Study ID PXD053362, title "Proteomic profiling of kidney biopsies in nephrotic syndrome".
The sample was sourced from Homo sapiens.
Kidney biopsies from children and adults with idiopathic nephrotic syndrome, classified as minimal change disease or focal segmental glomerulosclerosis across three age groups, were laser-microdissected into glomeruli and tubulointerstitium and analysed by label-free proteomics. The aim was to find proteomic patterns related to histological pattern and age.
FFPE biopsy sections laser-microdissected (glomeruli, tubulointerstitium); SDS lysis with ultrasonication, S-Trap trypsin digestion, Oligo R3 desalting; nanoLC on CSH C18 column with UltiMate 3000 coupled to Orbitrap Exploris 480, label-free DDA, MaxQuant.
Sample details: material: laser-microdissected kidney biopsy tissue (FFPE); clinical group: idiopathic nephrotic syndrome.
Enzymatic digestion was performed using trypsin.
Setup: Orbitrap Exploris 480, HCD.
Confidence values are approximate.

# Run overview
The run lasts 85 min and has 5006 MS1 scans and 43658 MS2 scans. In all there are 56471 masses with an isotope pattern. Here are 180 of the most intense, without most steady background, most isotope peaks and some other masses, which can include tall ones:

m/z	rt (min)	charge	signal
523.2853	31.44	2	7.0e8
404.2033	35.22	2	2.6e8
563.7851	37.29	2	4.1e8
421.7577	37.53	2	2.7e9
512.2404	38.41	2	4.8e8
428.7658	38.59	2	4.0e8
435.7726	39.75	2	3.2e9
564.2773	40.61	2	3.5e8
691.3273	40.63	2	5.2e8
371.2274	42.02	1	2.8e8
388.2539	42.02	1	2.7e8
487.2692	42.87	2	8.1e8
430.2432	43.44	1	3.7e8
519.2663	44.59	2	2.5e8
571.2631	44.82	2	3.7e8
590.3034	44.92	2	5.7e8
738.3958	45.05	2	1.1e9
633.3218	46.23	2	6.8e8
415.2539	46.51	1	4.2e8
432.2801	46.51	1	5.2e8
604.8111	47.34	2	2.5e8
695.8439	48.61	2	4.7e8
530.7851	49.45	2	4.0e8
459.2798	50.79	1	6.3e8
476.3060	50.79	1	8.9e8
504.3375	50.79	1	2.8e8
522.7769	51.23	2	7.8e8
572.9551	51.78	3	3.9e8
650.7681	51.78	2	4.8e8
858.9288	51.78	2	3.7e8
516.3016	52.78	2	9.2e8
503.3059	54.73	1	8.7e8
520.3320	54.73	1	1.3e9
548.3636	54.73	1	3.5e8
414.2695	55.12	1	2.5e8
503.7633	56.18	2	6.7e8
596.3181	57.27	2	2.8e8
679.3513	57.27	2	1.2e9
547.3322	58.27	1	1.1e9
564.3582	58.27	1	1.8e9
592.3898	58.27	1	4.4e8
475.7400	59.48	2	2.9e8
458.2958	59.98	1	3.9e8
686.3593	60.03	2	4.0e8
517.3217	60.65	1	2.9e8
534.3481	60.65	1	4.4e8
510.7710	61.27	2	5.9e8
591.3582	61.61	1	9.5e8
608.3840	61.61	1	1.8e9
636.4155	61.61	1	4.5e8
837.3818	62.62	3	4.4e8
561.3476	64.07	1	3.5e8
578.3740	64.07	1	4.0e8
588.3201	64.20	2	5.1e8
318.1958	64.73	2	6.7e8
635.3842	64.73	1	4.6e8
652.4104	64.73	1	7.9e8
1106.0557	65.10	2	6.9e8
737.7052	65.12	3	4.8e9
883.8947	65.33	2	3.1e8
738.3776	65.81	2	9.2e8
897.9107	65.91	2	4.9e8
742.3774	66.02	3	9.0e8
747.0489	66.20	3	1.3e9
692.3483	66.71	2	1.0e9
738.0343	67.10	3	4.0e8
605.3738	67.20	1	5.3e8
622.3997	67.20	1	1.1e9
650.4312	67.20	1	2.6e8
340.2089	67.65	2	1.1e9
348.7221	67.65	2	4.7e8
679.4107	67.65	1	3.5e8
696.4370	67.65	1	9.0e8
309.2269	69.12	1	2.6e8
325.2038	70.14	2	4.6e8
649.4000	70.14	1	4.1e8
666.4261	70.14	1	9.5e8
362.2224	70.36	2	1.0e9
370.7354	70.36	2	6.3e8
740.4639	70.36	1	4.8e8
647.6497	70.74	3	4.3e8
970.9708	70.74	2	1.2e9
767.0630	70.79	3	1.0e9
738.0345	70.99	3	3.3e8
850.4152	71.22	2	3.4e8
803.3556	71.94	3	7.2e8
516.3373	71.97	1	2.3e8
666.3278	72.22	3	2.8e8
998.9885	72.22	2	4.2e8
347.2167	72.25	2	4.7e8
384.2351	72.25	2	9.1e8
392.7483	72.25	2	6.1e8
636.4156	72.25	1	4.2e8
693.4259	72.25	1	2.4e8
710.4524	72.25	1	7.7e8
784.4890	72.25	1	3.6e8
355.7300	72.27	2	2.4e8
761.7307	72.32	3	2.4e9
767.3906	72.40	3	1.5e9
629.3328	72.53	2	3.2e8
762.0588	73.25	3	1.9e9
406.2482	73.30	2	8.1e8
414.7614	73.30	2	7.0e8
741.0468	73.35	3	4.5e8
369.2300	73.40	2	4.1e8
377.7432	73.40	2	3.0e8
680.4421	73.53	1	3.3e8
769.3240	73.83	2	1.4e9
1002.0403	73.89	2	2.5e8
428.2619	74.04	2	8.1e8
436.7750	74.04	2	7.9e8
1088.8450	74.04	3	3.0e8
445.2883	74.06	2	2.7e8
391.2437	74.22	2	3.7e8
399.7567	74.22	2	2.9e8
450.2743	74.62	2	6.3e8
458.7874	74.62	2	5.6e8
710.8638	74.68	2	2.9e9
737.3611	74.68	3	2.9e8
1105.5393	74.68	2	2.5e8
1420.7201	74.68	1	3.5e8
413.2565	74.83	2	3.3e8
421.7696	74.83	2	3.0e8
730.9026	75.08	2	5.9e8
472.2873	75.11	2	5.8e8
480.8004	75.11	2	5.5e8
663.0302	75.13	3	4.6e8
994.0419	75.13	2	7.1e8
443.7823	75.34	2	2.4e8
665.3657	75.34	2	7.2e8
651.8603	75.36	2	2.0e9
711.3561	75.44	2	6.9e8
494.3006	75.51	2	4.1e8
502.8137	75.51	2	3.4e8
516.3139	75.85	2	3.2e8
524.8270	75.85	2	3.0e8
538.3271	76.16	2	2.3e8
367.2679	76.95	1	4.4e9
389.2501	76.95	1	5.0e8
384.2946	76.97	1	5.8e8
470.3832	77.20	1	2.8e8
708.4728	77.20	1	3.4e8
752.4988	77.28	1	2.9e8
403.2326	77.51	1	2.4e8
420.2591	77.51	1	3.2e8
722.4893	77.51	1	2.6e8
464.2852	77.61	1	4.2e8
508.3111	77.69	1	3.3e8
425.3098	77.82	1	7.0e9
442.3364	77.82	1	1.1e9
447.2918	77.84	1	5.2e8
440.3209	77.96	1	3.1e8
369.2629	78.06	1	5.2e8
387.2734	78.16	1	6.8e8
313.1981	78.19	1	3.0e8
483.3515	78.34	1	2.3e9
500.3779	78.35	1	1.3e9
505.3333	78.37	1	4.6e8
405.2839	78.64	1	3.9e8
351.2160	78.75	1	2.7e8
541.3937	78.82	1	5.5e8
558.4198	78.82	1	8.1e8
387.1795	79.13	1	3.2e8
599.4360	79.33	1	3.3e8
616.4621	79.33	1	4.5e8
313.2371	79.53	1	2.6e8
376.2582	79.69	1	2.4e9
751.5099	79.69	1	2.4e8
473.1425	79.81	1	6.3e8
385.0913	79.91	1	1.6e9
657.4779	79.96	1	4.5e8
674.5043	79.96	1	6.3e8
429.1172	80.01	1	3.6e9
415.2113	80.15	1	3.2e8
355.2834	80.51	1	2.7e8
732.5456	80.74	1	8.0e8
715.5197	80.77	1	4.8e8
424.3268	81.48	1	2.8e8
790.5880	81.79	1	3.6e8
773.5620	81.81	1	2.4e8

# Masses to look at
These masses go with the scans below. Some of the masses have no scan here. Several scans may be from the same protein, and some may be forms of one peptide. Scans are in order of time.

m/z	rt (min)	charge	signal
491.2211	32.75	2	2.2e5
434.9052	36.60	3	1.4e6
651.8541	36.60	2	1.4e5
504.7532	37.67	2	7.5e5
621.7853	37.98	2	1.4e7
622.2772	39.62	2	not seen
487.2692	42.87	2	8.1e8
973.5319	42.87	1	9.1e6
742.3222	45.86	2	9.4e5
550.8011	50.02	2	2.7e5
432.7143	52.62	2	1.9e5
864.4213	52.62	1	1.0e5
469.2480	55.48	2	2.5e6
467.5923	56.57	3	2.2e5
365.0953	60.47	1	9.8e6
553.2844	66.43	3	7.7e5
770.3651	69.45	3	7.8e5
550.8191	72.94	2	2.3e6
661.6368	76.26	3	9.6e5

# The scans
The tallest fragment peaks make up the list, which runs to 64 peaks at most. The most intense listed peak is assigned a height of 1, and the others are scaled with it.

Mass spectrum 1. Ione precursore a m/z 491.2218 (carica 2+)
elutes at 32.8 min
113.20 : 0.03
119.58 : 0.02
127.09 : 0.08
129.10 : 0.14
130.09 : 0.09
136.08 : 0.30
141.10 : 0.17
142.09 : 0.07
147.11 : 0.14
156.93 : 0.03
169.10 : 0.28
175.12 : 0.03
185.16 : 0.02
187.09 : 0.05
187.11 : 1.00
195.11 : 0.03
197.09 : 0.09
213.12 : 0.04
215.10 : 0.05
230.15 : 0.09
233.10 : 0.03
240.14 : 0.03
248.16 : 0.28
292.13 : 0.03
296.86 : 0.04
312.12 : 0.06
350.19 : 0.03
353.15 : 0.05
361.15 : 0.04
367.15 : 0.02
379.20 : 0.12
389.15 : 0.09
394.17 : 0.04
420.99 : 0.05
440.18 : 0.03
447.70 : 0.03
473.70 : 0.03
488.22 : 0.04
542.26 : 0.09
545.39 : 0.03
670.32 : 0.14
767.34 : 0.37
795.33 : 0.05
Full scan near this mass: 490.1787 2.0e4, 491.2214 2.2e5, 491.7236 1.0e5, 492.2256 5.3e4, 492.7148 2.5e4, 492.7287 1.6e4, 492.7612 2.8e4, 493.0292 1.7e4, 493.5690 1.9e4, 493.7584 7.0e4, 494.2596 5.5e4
Peptide call: DVD[Dehydrated]GAYMTK, probability 0.90
Protein: Keratin, type II cytoskeletal 1 (KRT1, P04264) (or a close relative), a common contaminant
Peaks accounted for:
y1-18	129.10
y1-17	130.09
Y immonium	136.08
y1	147.11
a2	187.11
b2-18	197.09
b2	215.10
y2-18	230.15
y2	248.16
internal-GAY	292.13
b3	312.12
y3	379.20
internal-D[Dehydrated]GAY	389.15
b5	440.18
y4	542.26
y6	670.32
y7	767.34

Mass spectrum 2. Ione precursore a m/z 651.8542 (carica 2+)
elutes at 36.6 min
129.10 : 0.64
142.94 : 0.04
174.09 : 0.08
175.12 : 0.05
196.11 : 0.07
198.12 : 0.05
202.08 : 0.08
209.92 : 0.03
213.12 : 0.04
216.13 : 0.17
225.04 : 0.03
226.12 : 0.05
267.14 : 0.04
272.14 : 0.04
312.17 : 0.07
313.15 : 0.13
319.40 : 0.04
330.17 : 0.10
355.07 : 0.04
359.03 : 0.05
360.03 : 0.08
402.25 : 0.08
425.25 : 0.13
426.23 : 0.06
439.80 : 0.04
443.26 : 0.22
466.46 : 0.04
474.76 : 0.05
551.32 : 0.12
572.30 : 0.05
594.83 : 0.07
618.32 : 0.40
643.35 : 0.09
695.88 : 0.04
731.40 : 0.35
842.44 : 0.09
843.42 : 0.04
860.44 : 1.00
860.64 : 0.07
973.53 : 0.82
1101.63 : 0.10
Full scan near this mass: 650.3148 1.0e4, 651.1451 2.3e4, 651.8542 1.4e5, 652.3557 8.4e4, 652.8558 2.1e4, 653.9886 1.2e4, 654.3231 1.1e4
Peptide call: NSKIEISELNR, probability 0.99
Protein: Keratin, type II cytoskeletal 1 (KRT1, P04264) (or a close relative), a common contaminant
Peaks accounted for:
a2	174.09
y1	175.12
internal-SK-18	198.12
b2	202.08
internal-SK	216.13
y2-17	272.14
b3-18	312.17
b3-17	313.15
b3	330.17
y3	402.25
b4-18	425.25
b4-17	426.23
b4	443.26
y9(2+)	551.32
b5	572.30
y10(2+)	594.83
y5	618.32
prec-17(2+)	643.35
y6	731.40
y7-18	842.44
y7-17	843.42
y7	860.44
y8	973.53
y9	1101.63

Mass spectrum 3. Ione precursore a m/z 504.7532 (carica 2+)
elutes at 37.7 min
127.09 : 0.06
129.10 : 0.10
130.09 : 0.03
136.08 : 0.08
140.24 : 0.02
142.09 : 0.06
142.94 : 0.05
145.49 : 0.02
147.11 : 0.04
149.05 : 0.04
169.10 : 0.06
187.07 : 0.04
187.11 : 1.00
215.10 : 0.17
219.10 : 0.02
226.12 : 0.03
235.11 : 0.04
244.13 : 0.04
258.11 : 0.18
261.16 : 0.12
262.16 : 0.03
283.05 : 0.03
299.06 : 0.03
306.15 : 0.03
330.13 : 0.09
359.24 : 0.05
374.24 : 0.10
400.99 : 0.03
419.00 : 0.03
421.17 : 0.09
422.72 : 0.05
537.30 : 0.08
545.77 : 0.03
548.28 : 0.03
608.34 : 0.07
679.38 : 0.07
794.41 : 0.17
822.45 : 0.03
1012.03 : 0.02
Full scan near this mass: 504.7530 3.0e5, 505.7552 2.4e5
Peptide call: DVDAAYLNK, probability 0.99
Protein: Keratin, type II cytoskeletal 4 (KRT4, P19013) (or a close relative), a common contaminant
Peaks accounted for:
y1-18	129.10
y1-17	130.09
Y immonium	136.08
y1	147.11
a2	187.11
b2	215.10
internal-AY	235.11
y2-17	244.13
internal-DAA	258.11
y2	261.16
b3	330.13
y3	374.24
internal-DAAY	421.17
y4	537.30
y5	608.34
y6	679.38
y7	794.41

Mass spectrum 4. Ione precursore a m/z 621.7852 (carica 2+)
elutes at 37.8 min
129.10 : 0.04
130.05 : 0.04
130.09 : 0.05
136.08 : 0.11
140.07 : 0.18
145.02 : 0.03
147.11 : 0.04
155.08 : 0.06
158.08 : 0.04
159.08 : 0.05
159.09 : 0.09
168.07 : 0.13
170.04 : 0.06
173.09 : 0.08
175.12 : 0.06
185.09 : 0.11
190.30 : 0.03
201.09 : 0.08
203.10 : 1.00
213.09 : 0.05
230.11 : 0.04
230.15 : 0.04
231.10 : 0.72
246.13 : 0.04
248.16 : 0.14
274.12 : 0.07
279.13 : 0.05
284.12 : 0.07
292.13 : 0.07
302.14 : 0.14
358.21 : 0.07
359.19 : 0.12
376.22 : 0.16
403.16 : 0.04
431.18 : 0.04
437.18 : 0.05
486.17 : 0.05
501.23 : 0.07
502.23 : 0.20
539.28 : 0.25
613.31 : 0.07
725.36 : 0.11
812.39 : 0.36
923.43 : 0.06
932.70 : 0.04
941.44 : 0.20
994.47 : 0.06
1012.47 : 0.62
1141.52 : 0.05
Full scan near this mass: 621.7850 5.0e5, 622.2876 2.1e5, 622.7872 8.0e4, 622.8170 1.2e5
Peptide call: TEAESWYQTK, probability 0.99
Protein: Keratin, type II cytoskeletal 5 (KRT5, P13647) (or a close relative), a common contaminant
Peaks accounted for:
y1-18	129.10
y1-17	130.09
Y immonium	136.08
y1	147.11
W immonium	159.09
internal-EA-28	173.09
internal-EA	201.09
a2	203.10
b2-18	213.09
internal-QT	230.11
y2-18	230.15
b2	231.10
internal-SW-28	246.13
y2	248.16
internal-SW	274.12
b3-18	284.12
internal-YQ	292.13
b3	302.14
y3-18	358.21
y3-17	359.19
y3	376.22
internal-ESW	403.16
b4	431.18
internal-SWY	437.18
y4	539.28
y5	725.36
y6	812.39
y7-18	923.43
y7	941.44
y8-18	994.47
y8	1012.47
y9	1141.52

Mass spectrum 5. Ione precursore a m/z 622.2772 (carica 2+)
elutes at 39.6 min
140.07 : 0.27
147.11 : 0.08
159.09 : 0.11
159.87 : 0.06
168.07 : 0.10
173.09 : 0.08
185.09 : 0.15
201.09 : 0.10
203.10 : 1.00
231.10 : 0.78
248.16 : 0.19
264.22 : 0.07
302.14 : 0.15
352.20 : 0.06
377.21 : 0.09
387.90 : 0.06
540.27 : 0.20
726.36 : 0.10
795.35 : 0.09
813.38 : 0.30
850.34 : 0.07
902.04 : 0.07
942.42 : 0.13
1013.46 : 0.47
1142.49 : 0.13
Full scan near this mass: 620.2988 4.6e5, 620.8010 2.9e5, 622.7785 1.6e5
Compared with scan 4, this peptide measures about 0.98 Da heavier. The peaks in common include scan 4's b2, b3, y1 and y2. Shifted by that mass: scan 4's y3 to 377.21, y4 to 540.27, y6 to 813.38, y7 to 942.42, y8 to 1013.46.
Peptide call: TEAESWYQ[Deamidated]TK, probability 0.99
Protein: Keratin, type II cytoskeletal 5 (KRT5, P13647) (or a close relative), a common contaminant
Peaks accounted for:
y1	147.11
W immonium	159.09
internal-EA-28	173.09
internal-EA	201.09
a2	203.10
b2	231.10
y2	248.16
b3	302.14
y3	377.21
y4	540.27
y6	813.38
y7	942.42
y8	1013.46
y9	1142.49

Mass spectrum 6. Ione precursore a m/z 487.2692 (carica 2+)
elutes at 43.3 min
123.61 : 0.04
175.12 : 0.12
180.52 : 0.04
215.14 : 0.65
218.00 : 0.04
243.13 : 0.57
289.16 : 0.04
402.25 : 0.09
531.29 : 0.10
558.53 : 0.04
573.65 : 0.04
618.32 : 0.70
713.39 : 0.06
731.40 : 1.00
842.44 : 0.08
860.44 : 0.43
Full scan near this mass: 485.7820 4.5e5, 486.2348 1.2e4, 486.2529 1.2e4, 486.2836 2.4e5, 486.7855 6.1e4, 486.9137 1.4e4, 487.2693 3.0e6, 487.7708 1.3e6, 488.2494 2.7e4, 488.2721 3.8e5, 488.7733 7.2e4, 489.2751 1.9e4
Against scan 2, this peptide measures about 329.17 Da lighter. Shared peaks include that scan's y1, y3, y5, y6 and y7. Shifted by that mass: that scan's b5 to 243.13 (b2 here).
Peptide call: IEISELNR, probability 0.99
Protein: Keratin, type II cytoskeletal 1 (KRT1, P04264) (or a close relative), a common contaminant
Peaks accounted for:
y1	175.12
a2	215.14
b2	243.13
y2	289.16
y3	402.25
y4	531.29
y5	618.32
y6-18	713.39
y6	731.40
y7-18	842.44
y7	860.44

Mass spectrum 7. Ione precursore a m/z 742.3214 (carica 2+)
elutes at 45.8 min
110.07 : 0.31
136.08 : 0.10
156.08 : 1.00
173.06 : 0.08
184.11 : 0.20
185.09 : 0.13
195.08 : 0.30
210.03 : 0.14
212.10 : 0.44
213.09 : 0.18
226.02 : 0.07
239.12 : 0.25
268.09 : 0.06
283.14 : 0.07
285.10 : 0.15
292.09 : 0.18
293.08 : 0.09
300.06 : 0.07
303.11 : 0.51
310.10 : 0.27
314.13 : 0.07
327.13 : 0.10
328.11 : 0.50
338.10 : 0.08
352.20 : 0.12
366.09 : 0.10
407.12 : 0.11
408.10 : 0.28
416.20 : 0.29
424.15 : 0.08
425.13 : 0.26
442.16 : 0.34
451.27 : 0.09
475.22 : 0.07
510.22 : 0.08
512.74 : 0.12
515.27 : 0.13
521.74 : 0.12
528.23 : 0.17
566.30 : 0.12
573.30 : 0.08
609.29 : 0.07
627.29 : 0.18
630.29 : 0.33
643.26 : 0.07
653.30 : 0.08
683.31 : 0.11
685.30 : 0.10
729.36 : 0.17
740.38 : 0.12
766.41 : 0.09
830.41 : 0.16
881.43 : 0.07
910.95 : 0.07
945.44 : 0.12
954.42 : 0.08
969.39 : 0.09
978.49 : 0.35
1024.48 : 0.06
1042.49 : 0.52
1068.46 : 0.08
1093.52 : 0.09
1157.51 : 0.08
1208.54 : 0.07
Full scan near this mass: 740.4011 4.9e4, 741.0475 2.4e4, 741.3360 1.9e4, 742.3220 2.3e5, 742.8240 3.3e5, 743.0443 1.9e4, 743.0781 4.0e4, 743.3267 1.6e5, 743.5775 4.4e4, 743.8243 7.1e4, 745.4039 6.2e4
Peptide call: NPDDPDTVDVIM[Oxidation]H, probability 0.99
Protein: Filaggrin-2 (FLG2, Q5D862), a common contaminant
Peaks accounted for:
H immonium	110.07
y1	156.08
a2	184.11
internal-PD-28	185.09
b2-17	195.08
b2	212.10
internal-PD	213.09
y2-64	239.12
y2-18	285.10
y2	303.11
b3-17	310.10
internal-PDT	314.13
b3	327.13
internal-PDD	328.11
y3-64	352.20
y3	416.20
b4-18	424.15
b4-17	425.13
b4	442.16
y4-64	451.27
internal-DVIM[Oxidation]	475.22
y9-18(2+)	512.74
y4	515.27
y9(2+)	521.74
internal-PDTVD	528.23
y5-64	566.30
internal-PDTVDV	627.29
y5	630.29
y12-64(2+)	653.30
y12(2+)	685.30
y6	729.36
y7-64	766.41
y7	830.41
y8-64	881.43
y8	945.44
b9	969.39
y9-64	978.49
y9-18	1024.48
y9	1042.49
b10	1068.46
y10-64	1093.52
y10	1157.51
y11-64	1208.54

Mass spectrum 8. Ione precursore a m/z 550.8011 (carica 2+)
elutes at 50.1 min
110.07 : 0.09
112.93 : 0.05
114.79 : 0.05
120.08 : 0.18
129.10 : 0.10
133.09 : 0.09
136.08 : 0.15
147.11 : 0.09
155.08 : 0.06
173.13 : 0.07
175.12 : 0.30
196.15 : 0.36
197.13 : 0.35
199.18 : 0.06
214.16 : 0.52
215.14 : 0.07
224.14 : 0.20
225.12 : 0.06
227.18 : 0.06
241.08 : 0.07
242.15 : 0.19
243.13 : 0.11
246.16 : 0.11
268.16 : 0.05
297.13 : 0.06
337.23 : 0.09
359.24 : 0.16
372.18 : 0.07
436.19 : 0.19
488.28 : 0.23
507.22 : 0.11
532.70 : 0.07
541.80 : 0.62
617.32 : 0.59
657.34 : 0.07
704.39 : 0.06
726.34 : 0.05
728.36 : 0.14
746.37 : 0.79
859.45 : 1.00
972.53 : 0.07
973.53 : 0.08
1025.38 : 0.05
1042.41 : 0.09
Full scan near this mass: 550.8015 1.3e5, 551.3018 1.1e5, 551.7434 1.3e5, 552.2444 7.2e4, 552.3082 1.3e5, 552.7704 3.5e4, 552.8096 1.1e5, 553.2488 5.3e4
Peptide call: QLLEEELAR, probability 0.99
Protein: Plectin (PLEC, Q15149)
Peaks accounted for:
y1	175.12
internal-LL-28	199.18
a2	214.16
internal-LE-28	215.14
b2-18	224.14
b2-17	225.12
internal-LL	227.18
b2	242.15
internal-LE	243.13
y2	246.16
b3-18	337.23
y3	359.24
internal-LEE	372.18
y4	488.28
prec-18(2+)	541.80
y5	617.32
y6	746.37
y7	859.45
y8	972.53

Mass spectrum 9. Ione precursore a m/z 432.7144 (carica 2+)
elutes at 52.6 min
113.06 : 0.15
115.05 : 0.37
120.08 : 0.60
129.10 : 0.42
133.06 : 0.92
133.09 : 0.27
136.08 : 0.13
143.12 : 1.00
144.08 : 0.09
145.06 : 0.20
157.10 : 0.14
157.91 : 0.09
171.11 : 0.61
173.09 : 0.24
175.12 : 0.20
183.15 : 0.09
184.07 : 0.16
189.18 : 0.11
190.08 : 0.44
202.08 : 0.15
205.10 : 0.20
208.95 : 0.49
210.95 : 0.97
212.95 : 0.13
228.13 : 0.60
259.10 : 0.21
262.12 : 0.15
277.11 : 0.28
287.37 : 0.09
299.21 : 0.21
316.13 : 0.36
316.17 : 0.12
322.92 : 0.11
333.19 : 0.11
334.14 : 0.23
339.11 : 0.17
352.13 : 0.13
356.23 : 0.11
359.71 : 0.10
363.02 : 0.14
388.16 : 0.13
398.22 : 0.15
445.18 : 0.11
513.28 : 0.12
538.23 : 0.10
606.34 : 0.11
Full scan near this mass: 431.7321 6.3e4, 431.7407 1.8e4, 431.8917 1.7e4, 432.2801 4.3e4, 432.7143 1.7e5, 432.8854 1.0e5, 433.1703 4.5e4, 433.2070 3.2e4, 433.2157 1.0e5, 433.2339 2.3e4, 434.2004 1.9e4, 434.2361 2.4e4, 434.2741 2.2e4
Peptide call: GLGVGFGSGGG, probability 0.99
Protein: Keratin, type II cytoskeletal 5 (KRT5, P13647) (or a close relative), a common contaminant
Peaks accounted for:
y2-18	115.05
F immonium	120.08
internal-GV-28	129.10
y2	133.06
a2	143.12
internal-GS	145.06
internal-GV	157.10
b2	171.11
internal-GSG-18	184.07
y3	190.08
internal-GSG	202.08
internal-GF	205.10
b3	228.13
y4-18	259.10
internal-GFG	262.12
y4	277.11
y5-18	316.13
y5	334.14
b6-18	513.28

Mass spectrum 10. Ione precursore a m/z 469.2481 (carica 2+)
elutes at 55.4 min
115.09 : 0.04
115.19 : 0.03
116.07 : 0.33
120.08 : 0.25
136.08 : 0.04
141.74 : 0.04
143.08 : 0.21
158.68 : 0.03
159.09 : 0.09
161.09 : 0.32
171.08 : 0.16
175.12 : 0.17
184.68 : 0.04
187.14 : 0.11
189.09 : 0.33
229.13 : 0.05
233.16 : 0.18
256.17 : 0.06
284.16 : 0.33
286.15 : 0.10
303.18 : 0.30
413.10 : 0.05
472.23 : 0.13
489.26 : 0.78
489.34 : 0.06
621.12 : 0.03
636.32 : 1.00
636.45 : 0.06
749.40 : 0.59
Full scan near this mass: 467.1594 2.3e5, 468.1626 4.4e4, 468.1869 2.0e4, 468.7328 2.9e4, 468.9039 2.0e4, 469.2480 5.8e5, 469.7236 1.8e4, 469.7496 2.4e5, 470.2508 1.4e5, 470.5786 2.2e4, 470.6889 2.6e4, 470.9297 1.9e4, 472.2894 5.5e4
Peptide call: STLFWGAR, probability 0.99
Protein: Gasdermin-A (GSDMA, Q96QA5)
Peaks accounted for:
F immonium	120.08
W immonium	159.09
a2	161.09
b2-18	171.08
y1	175.12
b2	189.09
y2-17	229.13
b3-18	284.16
y3-17	286.15
y3	303.18
y4-17	472.23
y4	489.26
y5	636.32
y6	749.40

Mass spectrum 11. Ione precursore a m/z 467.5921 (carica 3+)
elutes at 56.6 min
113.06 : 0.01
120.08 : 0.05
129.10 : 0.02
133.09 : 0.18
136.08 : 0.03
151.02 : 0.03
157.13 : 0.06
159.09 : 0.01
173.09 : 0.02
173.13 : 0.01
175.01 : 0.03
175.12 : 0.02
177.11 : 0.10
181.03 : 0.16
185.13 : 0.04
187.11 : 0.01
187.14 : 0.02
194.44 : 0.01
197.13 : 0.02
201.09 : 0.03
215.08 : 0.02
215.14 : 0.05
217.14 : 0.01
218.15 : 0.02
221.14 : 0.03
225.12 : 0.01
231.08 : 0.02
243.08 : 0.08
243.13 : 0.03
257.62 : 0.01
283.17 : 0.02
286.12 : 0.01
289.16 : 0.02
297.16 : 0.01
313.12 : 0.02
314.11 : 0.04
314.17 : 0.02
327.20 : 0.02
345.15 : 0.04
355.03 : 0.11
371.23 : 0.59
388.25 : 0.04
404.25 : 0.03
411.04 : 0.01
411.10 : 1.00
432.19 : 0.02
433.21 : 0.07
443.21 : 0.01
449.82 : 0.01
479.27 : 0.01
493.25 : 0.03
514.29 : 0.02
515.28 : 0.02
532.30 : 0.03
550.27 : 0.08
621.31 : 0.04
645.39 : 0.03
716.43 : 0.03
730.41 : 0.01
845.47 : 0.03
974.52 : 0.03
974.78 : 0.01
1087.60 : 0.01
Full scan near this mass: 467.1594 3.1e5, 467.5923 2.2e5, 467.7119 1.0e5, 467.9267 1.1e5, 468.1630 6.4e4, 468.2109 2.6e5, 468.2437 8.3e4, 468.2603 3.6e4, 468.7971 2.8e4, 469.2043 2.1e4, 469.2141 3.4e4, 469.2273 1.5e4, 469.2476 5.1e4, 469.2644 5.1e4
Peptide call: LAELEEALQK[Carboxymethyl]AK, probability 0.40
Protein: Keratin, type II cytoskeletal 5 (KRT5, P13647) (or a close relative), a common contaminant, if the peptide is right
Peaks accounted for:
y1-18	129.10
a2	157.13
b2	185.13
y2	218.15
b3	314.17
y3	404.25
y4-18	514.29
y4-17	515.28
y4	532.30
y5	645.39
y6	716.43
y7	845.47
y8	974.52
y9	1087.60

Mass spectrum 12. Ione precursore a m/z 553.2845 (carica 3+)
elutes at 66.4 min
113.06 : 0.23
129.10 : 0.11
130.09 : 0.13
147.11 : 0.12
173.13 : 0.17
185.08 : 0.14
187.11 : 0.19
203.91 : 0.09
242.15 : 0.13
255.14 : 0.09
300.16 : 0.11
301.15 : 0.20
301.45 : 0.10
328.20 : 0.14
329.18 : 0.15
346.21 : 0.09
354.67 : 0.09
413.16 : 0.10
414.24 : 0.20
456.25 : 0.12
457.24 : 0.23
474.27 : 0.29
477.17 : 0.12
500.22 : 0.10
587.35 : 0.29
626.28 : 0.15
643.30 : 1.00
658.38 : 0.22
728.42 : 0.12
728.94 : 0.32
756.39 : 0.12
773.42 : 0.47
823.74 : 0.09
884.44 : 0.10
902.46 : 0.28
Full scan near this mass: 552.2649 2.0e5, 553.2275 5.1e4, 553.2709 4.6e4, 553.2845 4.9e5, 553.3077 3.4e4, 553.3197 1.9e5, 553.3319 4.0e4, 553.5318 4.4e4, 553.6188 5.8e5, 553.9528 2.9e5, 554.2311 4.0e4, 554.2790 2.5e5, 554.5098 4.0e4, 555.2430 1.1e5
Peptide call: NK[Carboxymethyl]LNDLEDALQQAK, probability 0.70
Protein: Keratin, type II cytoskeletal 1 (KRT1, P04264) (or a close relative), a common contaminant, if the peptide is right
Peaks accounted for:
y1-18	129.10
y1-17	130.09
y1	147.11
internal-LQ	242.15
internal-DAL	300.16
b2	301.15
y3-18	328.20
y3-17	329.18
y3	346.21
b3	414.24
y4-18	456.25
y4-17	457.24
y4	474.27
y5	587.35
b5-17	626.28
b5	643.30
y6	658.38
b6	756.39
y7	773.42
y8-18	884.44
y8	902.46

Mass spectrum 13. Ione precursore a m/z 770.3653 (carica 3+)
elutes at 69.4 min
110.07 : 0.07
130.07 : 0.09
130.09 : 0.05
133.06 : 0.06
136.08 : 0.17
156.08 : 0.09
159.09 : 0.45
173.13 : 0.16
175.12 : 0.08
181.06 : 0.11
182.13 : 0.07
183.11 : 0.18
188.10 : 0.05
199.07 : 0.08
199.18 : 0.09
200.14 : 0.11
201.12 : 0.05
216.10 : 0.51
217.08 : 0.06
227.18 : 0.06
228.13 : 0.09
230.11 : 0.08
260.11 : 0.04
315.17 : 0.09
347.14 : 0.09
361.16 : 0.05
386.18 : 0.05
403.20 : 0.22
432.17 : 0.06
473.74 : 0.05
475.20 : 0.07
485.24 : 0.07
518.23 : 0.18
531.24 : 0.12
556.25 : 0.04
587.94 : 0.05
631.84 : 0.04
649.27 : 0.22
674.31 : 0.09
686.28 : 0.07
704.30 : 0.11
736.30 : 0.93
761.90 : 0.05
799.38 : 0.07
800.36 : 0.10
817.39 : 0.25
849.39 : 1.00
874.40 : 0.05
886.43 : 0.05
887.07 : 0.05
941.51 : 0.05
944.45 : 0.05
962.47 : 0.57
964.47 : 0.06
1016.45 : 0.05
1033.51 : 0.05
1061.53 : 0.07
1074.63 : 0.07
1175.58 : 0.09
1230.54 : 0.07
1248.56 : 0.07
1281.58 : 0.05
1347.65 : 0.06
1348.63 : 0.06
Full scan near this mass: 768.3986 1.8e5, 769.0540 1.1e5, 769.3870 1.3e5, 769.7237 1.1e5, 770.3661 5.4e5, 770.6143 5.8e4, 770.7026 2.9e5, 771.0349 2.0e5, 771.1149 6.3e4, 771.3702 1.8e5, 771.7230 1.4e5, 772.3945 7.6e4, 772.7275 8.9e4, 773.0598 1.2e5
Peptide call: SQMQTQISETNVILSMDNNR, probability 0.99
Protein: Keratin, type II cytoskeletal 1 (KRT1, P04264) (or a close relative), a common contaminant
Peaks accounted for:
internal-IS-28	173.13
y1	175.12
internal-IS-18	183.11
a2	188.10
b2-17	199.07
internal-IL-28	199.18
internal-IS	201.12
b2	216.10
internal-SE	217.08
internal-IL	227.18
internal-QT	230.11
internal-QM	260.11
internal-TNV	315.17
b3	347.14
internal-MQT	361.16
y3-17	386.18
y3	403.20
internal-SETN	432.17
b4	475.20
y4	518.23
y5	649.27
b6-18	686.28
b6	704.30
y6	736.30
b7-18	799.38
b7-17	800.36
b7	817.39
y7	849.39
y8-18	944.45
y8	962.47
y9	1061.53
y10	1175.58
b11-18	1230.54
b11	1248.56

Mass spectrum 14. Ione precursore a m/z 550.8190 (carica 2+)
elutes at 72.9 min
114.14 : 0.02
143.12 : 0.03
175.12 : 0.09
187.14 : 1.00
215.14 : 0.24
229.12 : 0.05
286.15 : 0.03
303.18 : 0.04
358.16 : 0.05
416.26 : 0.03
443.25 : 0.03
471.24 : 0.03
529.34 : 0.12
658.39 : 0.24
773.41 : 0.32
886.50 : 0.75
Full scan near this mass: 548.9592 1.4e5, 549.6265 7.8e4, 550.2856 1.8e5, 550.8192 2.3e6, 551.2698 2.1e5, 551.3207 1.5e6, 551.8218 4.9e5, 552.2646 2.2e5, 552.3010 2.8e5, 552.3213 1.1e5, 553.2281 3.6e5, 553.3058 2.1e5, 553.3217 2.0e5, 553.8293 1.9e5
Peptide call: TILDELIQR, probability 0.99
Protein: UDP-glucuronosyltransferase 2B7 (UGT2B7, P16662)
Peaks accounted for:
y1	175.12
a2	187.14
b2	215.14
internal-LD	229.12
y2-17	286.15
y2	303.18
internal-LDE	358.16
y3	416.26
b4	443.25
y4	529.34
y5	658.39
y6	773.41
y7	886.50

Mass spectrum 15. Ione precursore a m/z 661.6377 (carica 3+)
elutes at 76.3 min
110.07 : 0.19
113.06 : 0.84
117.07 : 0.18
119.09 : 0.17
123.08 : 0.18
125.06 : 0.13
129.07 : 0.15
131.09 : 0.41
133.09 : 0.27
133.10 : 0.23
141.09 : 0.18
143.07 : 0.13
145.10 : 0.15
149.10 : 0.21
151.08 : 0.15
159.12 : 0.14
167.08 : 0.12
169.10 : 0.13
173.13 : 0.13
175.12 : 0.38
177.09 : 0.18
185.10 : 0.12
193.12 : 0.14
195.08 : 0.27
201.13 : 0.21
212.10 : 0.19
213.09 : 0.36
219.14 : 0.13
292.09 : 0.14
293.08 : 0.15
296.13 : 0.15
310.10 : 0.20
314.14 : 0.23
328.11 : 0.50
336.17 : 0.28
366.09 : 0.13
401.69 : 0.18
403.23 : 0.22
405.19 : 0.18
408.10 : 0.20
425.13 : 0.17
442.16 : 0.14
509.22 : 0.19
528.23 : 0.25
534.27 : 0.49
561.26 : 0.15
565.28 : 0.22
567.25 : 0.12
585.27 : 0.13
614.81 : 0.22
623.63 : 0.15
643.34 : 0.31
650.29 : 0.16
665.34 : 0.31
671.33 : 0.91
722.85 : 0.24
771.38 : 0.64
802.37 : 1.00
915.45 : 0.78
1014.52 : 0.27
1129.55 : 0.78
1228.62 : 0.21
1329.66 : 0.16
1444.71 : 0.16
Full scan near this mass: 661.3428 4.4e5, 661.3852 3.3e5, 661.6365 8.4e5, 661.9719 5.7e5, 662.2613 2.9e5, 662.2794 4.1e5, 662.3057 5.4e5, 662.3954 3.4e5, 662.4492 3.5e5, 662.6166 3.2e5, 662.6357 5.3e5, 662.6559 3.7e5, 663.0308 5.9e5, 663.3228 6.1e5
Relative to scan 7, the neutral mass is about 499.26 Da heavier. Shared peaks include scan 7's b2 and b4. Moved by the same mass: that scan's y2 to 802.37 (y6 here), y3 to 915.45 (y7 here), y4 to 1014.52 (y8 here), y5 to 1129.55 (y9 here), y6 to 1228.62 (y10 here).
Peptide call: NPDDPDTVDVIMHMLDR, probability 0.99
Protein: Filaggrin-2 (FLG2, Q5D862), a common contaminant
Peaks accounted for:
H immonium	110.07
y1	175.12
b2-17	195.08
b2	212.10
internal-PD	213.09
internal-PDT-18	296.13
b3-17	310.10
internal-PDT	314.14
internal-PDD	328.11
y5(2+)	336.17
y6(2+)	401.69
y3	403.23
b4-17	425.13
b4	442.16
internal-PDTVD	528.23
y4	534.27
y9(2+)	565.28
y10(2+)	614.81
y16(3+)	623.63
y11(2+)	665.34
y5	671.33
y12(2+)	722.85
y13(2+)	771.38
y6	802.37
y7	915.45
y8	1014.52
y9	1129.55
y10	1228.62
y11	1329.66
y12	1444.71

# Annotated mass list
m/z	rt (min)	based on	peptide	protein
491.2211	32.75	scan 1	DVD[Dehydrated]GAYMTK	KRT1 (or a close relative), a contaminant
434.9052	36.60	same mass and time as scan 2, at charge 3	NSKIEISELNR	KRT1 (or a close relative), a contaminant
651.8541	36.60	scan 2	NSKIEISELNR	KRT1 (or a close relative), a contaminant
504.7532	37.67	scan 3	DVDAAYLNK	KRT4 (or a close relative), a contaminant
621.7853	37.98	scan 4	TEAESWYQTK	KRT5 (or a close relative), a contaminant
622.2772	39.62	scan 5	TEAESWYQ[Deamidated]TK	KRT5 (or a close relative), a contaminant
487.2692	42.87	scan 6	IEISELNR	KRT1 (or a close relative), a contaminant
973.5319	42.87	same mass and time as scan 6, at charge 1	IEISELNR	KRT1 (or a close relative), a contaminant
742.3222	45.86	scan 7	NPDDPDTVDVIM[Oxidation]H	FLG2, a contaminant
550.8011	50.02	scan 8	QLLEEELAR	PLEC
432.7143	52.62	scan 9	GLGVGFGSGGG	KRT5 (or a close relative), a contaminant
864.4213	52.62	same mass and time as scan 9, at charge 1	GLGVGFGSGGG	KRT5 (or a close relative), a contaminant
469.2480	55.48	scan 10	STLFWGAR	GSDMA
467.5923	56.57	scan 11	LAELEEALQK[Carboxymethyl]AK (only a guess)	KRT5 (or a close relative), a contaminant, if the peptide is right
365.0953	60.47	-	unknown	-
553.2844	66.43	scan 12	NK[Carboxymethyl]LNDLEDALQQAK (uncertain)	KRT1 (or a close relative), a contaminant, if the peptide is right
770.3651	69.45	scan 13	SQMQTQISETNVILSMDNNR	KRT1 (or a close relative), a contaminant
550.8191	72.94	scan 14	TILDELIQR	UGT2B7
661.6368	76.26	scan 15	NPDDPDTVDVIMHMLDR	FLG2, a contaminant

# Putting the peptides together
- Scans 1, 2, 6 and 13: 4 peptides of Keratin, type II cytoskeletal 1 (KRT1, P04264), a common contaminant. These scans cover residues 290-298, 324-343 and 393-403 of its 644 residues. 1 of the peptides could also come from a close relative. Scan 12 may belong here too.
- Scans 4, 5 and 9: 2 peptides of Keratin, type II cytoskeletal 5 (KRT5, P13647), a common contaminant. These scans cover residues 355-364 and 560-570 of its 590 residues. Scan 11 may belong here too.
- Scans 7 and 15: 2 peptides of Filaggrin-2 (FLG2, Q5D862), a common contaminant. These scans cover residues 47-63 of its 2391 residues.